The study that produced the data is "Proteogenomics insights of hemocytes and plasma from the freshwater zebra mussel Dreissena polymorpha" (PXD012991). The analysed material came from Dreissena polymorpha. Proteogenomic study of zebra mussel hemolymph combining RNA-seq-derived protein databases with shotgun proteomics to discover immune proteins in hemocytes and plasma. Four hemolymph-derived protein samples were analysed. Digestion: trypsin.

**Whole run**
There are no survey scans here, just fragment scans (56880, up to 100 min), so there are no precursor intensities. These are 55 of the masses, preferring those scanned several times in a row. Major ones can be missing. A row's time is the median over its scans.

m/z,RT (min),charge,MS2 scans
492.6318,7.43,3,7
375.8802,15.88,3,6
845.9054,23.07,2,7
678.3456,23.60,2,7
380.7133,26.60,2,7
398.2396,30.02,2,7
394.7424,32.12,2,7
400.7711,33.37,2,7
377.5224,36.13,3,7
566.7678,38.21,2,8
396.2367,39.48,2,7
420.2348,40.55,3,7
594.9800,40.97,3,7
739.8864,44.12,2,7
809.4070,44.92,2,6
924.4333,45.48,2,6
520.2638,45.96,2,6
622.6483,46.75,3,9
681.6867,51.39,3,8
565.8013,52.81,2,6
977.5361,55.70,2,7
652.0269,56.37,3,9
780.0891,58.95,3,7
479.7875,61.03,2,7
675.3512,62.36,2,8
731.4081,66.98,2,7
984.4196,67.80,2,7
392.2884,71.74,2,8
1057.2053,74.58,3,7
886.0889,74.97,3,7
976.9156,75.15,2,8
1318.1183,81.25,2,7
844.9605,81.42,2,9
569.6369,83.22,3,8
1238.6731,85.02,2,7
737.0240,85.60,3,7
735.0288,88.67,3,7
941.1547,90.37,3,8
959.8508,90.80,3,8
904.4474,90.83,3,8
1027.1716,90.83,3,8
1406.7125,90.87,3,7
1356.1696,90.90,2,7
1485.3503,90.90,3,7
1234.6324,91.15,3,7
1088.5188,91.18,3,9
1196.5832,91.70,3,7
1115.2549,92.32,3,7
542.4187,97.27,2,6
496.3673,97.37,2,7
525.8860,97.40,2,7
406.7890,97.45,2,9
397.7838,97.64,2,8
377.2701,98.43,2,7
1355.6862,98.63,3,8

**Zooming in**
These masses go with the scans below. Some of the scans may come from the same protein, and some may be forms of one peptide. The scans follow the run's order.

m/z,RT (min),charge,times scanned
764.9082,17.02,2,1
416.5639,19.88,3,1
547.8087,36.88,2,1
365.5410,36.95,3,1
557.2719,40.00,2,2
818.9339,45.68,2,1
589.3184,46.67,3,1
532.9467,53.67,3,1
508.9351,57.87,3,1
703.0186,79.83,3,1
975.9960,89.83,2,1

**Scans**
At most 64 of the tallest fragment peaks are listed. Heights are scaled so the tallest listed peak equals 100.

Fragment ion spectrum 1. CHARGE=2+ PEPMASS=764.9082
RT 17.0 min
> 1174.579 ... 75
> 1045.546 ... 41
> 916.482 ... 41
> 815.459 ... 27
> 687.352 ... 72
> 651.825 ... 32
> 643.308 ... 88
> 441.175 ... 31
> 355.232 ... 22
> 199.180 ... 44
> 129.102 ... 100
Rank 1: LLQEETKQQQQR
Probability correct: 0.99
Identified fragments: 643.31 = y10-NH3++, 1174.58 = y9, 687.35 = y5, 199.18 = a2, 916.48 = y7, 1045.55 = y8, 651.83 = y10++, 815.46 = y6, 355.23 = b3

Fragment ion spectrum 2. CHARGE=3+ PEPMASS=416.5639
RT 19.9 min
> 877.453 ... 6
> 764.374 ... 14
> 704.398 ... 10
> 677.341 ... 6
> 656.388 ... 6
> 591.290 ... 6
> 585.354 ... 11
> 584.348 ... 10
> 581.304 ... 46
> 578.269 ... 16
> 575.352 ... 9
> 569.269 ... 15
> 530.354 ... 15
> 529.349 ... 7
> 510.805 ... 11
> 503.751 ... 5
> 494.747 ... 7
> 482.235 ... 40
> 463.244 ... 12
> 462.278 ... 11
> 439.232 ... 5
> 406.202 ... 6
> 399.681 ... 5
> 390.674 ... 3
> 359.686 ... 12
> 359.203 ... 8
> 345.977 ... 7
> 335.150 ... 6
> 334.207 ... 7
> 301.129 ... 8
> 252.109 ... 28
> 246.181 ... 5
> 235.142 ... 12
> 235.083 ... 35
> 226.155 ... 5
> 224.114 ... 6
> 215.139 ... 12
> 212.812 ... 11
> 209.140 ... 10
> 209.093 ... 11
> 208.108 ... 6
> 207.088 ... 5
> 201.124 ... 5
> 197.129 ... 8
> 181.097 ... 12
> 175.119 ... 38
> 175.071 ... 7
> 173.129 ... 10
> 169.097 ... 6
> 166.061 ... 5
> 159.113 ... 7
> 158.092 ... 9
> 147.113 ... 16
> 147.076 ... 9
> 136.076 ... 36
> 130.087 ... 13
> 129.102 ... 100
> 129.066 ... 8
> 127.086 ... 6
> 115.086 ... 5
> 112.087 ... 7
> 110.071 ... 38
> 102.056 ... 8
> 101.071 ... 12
Rank 1: LKELSVDKC(+57.02)R
Probability correct: 0.90
Identified fragments: 175.12 = y1, 578.27 = y4, 764.37 = y6, 463.24 = y3, 158.09 = y1-NH3, 102.06 = imm(E), 112.09 = imm(R-NH3), 494.75 = y8-H2O++, 877.45 = y7, 677.34 = y5, 335.15 = y2, 503.75 = y8++, 439.23 = y7++

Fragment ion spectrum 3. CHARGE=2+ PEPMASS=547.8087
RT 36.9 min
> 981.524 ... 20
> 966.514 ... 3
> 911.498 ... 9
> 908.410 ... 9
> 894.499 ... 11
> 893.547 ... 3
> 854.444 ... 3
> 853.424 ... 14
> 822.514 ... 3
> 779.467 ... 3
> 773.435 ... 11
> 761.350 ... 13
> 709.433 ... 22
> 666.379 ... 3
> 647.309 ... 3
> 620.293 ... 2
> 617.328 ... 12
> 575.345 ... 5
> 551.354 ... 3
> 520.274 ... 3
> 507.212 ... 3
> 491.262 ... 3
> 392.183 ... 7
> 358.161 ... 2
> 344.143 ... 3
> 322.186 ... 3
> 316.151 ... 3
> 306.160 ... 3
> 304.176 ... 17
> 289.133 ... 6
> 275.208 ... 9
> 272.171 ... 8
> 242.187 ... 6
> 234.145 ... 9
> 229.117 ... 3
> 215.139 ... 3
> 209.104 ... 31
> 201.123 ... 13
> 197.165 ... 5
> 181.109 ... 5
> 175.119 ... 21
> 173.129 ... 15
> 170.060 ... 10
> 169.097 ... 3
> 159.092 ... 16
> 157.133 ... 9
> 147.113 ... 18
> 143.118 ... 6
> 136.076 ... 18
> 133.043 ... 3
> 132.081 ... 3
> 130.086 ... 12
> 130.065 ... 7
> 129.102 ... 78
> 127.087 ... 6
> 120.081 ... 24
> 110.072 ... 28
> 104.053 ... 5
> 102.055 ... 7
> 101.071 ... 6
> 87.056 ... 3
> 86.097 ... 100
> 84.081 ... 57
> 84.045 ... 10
Rank 1: ISDLDYIKK
Probability correct: 0.99
Identified fragments: 86.10 = imm(L/I), 129.10 = y1-H2O, 84.08 = imm(K-NH3), 981.52 = y8, 136.08 = imm(Y), 147.11 = y1, 173.13 = a2, 201.12 = b2, 130.09 = y1-NH3, 894.50 = y7, 275.21 = y2, 392.18 = int(LDY), 507.21 = int(DLDY), 779.47 = y6, 551.35 = y4, 491.26 = y8++, 666.38 = y5, 344.14 = int(DLD), 316.15 = b3, 520.27 = int(DYIK)

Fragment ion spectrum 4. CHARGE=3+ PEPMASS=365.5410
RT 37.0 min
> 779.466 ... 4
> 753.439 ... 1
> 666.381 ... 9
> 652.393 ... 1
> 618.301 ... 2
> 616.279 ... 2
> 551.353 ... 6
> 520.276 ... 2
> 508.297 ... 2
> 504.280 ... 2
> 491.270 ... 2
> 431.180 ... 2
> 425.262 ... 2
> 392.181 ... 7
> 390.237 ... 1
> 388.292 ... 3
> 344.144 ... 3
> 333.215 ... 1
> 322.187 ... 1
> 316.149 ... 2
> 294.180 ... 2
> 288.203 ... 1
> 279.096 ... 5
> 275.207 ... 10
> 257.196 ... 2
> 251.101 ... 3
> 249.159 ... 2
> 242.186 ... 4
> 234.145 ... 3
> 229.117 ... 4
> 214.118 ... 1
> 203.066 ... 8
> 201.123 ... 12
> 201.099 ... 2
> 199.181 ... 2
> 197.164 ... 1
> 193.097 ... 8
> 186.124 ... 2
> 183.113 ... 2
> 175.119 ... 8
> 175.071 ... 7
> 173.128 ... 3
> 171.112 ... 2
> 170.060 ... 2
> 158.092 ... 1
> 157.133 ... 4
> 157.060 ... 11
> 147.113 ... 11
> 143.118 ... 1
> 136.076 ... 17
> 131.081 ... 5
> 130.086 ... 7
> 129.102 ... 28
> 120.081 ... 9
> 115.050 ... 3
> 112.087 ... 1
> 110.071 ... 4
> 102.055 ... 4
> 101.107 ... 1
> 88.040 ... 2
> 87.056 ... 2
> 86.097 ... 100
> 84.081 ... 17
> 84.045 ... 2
The same neutral mass as scan 3, in a different charge state and at about the same time. Shared peaks include scan 3's b2, b3, y1, y2, y4, y5, y6 and y8++.
Rank 1: ISDLDYIKK
Probability correct: 0.99
Identified fragments: 86.10 = imm(L/I), 129.10 = y1-H2O, 84.08 = imm(K-NH3), 136.08 = imm(Y), 201.12 = b2, 147.11 = y1, 275.21 = y2, 666.38 = y5, 203.07 = int(SD), 130.09 = y1-NH3, 175.07 = int(SD-CO), 392.18 = int(LDY), 551.35 = y4, 279.10 = int(DY), 242.19 = int(IK), 229.12 = int(DL), 779.47 = y6, 388.29 = y3, 173.13 = a2, 344.14 = int(DLD), 251.10 = int(DY-CO), 257.20 = y2-H2O, 316.15 = b3, 183.11 = b2-H2O, 88.04 = imm(D), 431.18 = int(SDLD), 491.27 = y8++, 520.28 = int(DYIK), 101.11 = imm(K), 390.24 = y6++

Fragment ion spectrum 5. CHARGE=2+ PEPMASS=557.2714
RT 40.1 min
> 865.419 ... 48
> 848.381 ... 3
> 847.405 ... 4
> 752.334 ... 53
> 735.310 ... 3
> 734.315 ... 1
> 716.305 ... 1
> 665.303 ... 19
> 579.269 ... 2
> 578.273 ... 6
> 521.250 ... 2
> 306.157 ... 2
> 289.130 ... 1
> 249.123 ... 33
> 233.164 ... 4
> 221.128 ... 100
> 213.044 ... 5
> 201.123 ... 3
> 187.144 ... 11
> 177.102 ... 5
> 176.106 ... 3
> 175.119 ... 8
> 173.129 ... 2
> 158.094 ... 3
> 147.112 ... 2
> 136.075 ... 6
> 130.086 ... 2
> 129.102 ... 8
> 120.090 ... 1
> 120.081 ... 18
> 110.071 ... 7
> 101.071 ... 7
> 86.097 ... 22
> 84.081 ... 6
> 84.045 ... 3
Rank 1: TFLSSGNTMR
Probability correct: 0.99
Identified fragments: 221.13 = a2, 752.33 = y7, 865.42 = y8, 249.12 = b2, 86.10 = imm(L/I), 665.30 = y6, 120.08 = imm(F), 175.12 = y1, 578.27 = y5, 847.41 = y8-H2O, 201.12 = int(LS), 158.09 = y1-NH3, 735.31 = y7-NH3, 173.13 = int(LS-CO), 306.16 = y2, 521.25 = y4, 289.13 = y2-NH3

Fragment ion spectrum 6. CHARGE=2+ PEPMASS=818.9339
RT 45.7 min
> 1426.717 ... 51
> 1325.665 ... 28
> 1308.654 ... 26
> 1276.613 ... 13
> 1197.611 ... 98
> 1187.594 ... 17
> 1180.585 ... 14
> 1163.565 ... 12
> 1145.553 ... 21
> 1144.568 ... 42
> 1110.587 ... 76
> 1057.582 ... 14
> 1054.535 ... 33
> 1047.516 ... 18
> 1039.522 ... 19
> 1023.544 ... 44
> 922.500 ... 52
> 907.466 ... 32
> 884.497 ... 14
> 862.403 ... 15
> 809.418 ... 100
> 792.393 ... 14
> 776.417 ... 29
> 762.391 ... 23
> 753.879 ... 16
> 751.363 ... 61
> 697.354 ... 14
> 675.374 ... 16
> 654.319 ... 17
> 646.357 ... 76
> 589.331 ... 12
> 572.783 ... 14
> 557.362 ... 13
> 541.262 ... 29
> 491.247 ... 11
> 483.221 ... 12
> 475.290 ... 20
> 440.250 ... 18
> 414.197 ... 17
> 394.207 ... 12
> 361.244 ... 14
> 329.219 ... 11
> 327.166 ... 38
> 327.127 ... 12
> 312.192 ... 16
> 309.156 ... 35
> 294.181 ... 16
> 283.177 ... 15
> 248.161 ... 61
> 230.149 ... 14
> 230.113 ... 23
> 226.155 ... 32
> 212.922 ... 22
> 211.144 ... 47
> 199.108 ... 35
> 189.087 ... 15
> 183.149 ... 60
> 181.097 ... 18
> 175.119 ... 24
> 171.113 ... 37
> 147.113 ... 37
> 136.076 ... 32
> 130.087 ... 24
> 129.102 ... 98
Rank 1: LPTQSSTLYGNNITK
Probability correct: 0.99
Identified fragments: 809.42 = y7, 129.10 = y1-H2O, 1197.61 = y11, 646.36 = y6, 1110.59 = y10, 248.16 = y2, 183.15 = a2, 922.50 = y8, 1426.72 = y13, 211.14 = b2, 1023.54 = y9, 1144.57 = b11-H2O, 327.17 = int(PTQ), 171.11 = int(PT-CO), 147.11 = y1, 199.11 = int(PT), 309.16 = int(PTQ-H2O), 136.08 = imm(Y), 1325.67 = y12, 1308.65 = y12-NH3, 130.09 = y1-NH3, 230.11 = int(TQ), 762.39 = y14++, 1145.55 = b11-NH3, 475.29 = y4, 440.25 = b4, 181.10 = int(PT-H2O), 414.20 = int(PTQS), 753.88 = y14-NH3++, 294.18 = b3-H2O, 312.19 = b3, 189.09 = int(ST), 1180.59 = y11-NH3, 361.24 = y3, 697.35 = b7-H2O, 792.39 = y7-NH3, 230.15 = y2-H2O, 1276.61 = b12, 589.33 = y5

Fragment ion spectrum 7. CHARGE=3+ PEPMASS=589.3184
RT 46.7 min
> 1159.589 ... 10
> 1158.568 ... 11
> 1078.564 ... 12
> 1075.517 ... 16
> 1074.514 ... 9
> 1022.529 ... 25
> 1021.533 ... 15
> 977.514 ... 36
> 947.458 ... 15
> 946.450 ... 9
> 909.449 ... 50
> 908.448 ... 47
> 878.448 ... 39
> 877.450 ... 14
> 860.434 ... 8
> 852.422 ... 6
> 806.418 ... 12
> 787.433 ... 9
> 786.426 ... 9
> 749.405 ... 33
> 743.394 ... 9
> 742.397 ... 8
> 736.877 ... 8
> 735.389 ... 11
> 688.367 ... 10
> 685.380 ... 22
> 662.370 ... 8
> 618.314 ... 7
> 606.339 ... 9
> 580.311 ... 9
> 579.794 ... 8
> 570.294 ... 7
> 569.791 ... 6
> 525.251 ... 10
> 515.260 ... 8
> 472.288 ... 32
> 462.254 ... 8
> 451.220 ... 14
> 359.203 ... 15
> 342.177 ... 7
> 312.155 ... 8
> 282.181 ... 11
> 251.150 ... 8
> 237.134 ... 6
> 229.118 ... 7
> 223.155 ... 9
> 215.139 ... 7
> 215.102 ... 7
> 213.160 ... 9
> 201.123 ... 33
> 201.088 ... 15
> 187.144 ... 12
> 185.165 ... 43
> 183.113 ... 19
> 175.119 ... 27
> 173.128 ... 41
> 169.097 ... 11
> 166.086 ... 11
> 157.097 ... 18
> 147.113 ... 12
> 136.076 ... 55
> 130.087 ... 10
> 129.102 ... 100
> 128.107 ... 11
Rank 1: YKDVVHIGYTDLPSR at M+3
Probability correct: 0.90
Identified fragments: 136.08 = imm(Y), 909.45 = y8 isotope, 908.45 = y8, 472.29 = y4, 175.12 = y1, 1022.53 = y9 isotope, 1021.53 = y9, 359.20 = y3, 688.37 = y6, 1159.59 = b10-NH3, 743.39 = b6 isotope, 742.40 = b6, 579.79 = y10++, 342.18 = y3-NH3, 570.29 = y5-NH3

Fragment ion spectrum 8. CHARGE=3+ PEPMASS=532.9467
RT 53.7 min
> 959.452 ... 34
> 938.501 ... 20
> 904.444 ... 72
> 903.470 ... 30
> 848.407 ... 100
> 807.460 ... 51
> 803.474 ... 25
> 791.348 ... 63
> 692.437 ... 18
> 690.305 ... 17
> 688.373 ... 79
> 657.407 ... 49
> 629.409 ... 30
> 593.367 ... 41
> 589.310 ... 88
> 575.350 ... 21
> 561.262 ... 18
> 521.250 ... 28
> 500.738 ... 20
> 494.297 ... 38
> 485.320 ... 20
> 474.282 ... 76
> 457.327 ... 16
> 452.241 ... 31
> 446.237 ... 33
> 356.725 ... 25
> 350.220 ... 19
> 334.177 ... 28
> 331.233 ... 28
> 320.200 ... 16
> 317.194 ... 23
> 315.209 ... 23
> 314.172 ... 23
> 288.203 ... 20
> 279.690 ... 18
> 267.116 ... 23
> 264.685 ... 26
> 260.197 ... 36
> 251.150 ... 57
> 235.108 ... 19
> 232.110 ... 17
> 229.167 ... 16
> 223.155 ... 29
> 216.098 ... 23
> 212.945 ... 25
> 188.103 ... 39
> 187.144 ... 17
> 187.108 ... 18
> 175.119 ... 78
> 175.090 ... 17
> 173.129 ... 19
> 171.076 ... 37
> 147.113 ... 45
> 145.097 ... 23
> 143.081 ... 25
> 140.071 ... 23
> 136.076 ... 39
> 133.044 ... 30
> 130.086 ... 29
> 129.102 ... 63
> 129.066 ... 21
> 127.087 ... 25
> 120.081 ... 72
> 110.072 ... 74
Rank 1: ETLVLHLTEDEAAR
Probability correct: 0.99
Identified fragments: 175.12 = y1, 110.07 = imm(H), 904.44 = y8, 791.35 = y7, 446.24 = y4, 521.25 = y9++, 317.19 = y3, 561.26 = y5, 690.31 = y6

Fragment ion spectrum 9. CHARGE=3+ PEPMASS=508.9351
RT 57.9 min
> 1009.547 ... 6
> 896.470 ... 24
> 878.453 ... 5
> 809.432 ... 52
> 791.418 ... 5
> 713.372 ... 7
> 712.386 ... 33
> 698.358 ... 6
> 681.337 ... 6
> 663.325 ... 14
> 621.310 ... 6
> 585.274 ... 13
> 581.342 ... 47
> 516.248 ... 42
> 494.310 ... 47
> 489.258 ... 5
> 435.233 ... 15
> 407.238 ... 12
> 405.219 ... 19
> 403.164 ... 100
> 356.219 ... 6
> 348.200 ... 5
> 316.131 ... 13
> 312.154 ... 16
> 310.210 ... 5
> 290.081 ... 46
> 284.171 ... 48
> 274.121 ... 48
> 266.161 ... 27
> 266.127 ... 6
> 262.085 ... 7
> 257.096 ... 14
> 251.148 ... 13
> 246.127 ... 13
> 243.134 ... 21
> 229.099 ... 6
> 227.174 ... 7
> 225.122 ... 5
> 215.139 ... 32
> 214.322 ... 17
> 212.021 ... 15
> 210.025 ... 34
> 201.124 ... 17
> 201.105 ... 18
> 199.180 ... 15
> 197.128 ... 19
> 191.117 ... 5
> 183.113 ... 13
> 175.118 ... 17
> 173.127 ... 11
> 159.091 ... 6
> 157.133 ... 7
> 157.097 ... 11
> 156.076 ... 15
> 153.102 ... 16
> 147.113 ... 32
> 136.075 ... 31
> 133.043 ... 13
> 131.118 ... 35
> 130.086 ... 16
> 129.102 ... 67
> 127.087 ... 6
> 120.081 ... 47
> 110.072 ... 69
Rank 1: LC(+57.02)ELISPMSPLHK
Probability correct: 0.99
Identified fragments: 403.16 = b3, 110.07 = imm(H), 129.10 = y1-H2O, 809.43 = y7, 284.17 = y2, 274.12 = b2, 581.34 = y5, 494.31 = y4, 290.08 = int(C(+57.02)E), 516.25 = b4, 712.39 = y6, 215.14 = int(EL-CO), 147.11 = y1, 266.16 = y2-H2O, 896.47 = y8, 243.13 = int(EL), 405.22 = y7++, 201.11 = int(PM-CO), 201.12 = int(IS), 130.09 = y1-NH3, 199.18 = int(LI-CO), 435.23 = int(SPLH), 663.33 = int(PMSPLH), 316.13 = int(SPM), 133.04 = imm(C(cam)), 246.13 = a2, 251.15 = int(LH), 183.11 = int(IS-H2O), 173.13 = int(IS-CO), 262.09 = int(C(+57.02)E-CO), 227.17 = int(LI), 698.36 = b6-H2O, 356.22 = int(ELI), 1009.55 = y9, 229.10 = int(PM), 791.42 = y7-H2O, 348.20 = int(PLH), 878.45 = y8-H2O, 225.12 = int(EL-H2O)

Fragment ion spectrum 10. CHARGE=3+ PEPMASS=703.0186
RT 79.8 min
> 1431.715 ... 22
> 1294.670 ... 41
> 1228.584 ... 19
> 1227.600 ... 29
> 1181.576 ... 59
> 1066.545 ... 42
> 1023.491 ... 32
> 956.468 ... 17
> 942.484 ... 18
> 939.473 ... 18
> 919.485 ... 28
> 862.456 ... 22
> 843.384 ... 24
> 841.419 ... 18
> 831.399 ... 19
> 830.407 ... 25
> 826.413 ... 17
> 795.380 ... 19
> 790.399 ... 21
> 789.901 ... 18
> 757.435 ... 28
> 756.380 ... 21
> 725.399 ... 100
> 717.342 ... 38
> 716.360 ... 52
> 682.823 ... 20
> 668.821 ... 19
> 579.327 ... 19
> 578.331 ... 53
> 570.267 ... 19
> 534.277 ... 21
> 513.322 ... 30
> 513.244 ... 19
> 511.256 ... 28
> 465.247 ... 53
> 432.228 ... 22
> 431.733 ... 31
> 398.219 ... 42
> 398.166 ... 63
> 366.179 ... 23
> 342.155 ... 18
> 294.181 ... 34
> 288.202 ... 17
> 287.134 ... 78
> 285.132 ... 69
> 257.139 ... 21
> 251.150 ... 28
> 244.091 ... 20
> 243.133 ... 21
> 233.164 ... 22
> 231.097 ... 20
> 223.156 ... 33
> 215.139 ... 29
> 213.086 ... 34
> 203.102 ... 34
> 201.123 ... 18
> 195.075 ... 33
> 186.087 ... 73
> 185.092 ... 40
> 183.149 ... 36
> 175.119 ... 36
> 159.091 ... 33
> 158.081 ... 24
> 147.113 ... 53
Rank 1: ETGQLFHIDFGHFLGNFK
Probability correct: 0.99
Identified fragments: 725.40 = y6, 287.13 = int(TGQ), 186.09 = int(GQ), 285.13 = int(FH), 398.17 = b4-H2O, 1181.58 = y10, 147.11 = y1, 578.33 = y5, 465.25 = y4, 716.36 = y12++, 398.22 = int(LFH), 1066.55 = y9, 1294.67 = y11, 203.10 = a2, 213.09 = b2-H2O, 294.18 = y2, 223.16 = int(HI-CO), 1023.49 = b9-H2O, 431.73 = y7++, 511.26 = b5-H2O, 919.49 = y8, 251.15 = int(HI), 366.18 = int(HID), 1431.72 = y12, 862.46 = y7, 257.14 = int(FH-CO), 790.40 = y13++ isotope, 682.82 = b12-H2O++, 231.10 = b2, 795.38 = b7-H2O, 513.24 = int(FHID), 342.16 = int(FGH), 789.90 = y13++, 841.42 = b15-H2O++

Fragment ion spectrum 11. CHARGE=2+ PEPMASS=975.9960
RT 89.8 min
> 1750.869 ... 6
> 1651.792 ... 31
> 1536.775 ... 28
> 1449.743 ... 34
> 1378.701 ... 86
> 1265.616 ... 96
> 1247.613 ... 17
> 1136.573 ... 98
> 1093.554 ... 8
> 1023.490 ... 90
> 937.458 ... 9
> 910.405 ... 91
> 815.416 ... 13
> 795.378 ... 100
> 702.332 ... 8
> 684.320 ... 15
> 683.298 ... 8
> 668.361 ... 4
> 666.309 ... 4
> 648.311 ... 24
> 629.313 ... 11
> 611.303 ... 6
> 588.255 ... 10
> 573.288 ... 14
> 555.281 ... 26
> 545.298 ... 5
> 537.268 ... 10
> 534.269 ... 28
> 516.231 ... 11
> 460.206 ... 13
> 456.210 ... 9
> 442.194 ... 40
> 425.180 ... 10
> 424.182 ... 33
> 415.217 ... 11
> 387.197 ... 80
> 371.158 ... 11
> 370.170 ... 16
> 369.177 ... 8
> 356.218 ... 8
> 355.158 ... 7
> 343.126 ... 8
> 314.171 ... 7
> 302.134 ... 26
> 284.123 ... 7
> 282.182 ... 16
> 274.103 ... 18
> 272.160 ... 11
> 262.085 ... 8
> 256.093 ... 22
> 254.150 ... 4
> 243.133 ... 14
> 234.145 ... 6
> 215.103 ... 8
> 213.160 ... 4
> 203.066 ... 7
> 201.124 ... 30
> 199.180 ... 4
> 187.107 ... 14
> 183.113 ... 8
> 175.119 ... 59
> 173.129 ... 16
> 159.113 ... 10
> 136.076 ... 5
Rank 1: ISVDSALELLDFNFPDR
Probability correct: 0.99
Identified fragments: 795.38 = y6, 1136.57 = y9, 1265.62 = y10, 910.41 = y7, 1023.49 = y8, 1378.70 = y11, 387.20 = y3, 175.12 = y1, 1449.74 = y12, 1651.79 = y14, 201.12 = b2, 534.27 = y4, 1536.78 = y13, 302.13 = int(SVD), 555.28 = b6-H2O, 648.31 = y5, 256.09 = int(DSA-H2O), 274.10 = int(DSA), 1247.61 = y10-H2O, 173.13 = a2, 282.18 = b3-H2O, 370.17 = y3-NH3, 187.11 = int(SV), 243.13 = int(LE), 573.29 = b6, 815.42 = b8, 415.22 = b4, 272.16 = int(SAL), 159.11 = int(SV-CO), 183.11 = b2-H2O, 356.22 = int(LEL), 215.10 = int(VD), 284.12 = int(SVD-H2O), 314.17 = int(ALE), 203.07 = int(DS), 1750.87 = y15, 545.30 = a6, 668.36 = b7-H2O, 254.15 = int(SAL-H2O)

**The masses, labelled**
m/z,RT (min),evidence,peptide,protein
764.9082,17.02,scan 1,LLQEETKQQQQR,AAA+ ATPase domain-containing protein (A0A9D4JYB0)
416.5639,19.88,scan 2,LKELSVDKC(+57.02)R,Phosphatidylinositol 3-kinase (A0A9D4HFU8)
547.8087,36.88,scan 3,ISDLDYIKK,Phosphatidylinositol 3-kinase (A0A9D4HFU8)
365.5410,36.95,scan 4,ISDLDYIKK,Phosphatidylinositol 3-kinase (A0A9D4HFU8)
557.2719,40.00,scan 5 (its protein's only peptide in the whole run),TFLSSGNTMR,Uncharacterized protein (A0A9D4NGC9) (rests on one peptide)
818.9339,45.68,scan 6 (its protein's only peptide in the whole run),LPTQSSTLYGNNITK,proton-translocating NAD(P)(+) transhydrogenase (A0A9D4NHS1) (rests on one peptide)
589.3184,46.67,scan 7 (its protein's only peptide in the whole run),YKDVVHIGYTDLPSR at M+3,proton-translocating NAD(P)(+) transhydrogenase (A0A9D4NHS1) (rests on one peptide)
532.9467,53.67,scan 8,ETLVLHLTEDEAAR,Phosphatidylinositol 3-kinase (A0A9D4HFU8)
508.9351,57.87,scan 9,LC(+57.02)ELISPMSPLHK,Phosphatidylinositol 3-kinase (A0A9D4HFU8)
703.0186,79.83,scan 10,ETGQLFHIDFGHFLGNFK,Phosphatidylinositol 3-kinase (A0A9D4HFU8)
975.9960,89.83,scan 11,ISVDSALELLDFNFPDR,Phosphatidylinositol 3-kinase (A0A9D4HFU8)

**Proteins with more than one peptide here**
- Scans 2, 3, 4, 8, 9, 10 and 11: 6 peptides of Phosphatidylinositol 3-kinase (DPMN_058202, A0A9D4HFU8). These scans cover residues 77-93, 227-249, 396-413 and 484-506 of its 533 residues.
- Scans 6 and 7: 2 peptides of proton-translocating NAD(P)(+) transhydrogenase (DPMN_020978, A0A9D4NHS1). These scans cover residues 33-62 of its 361 residues.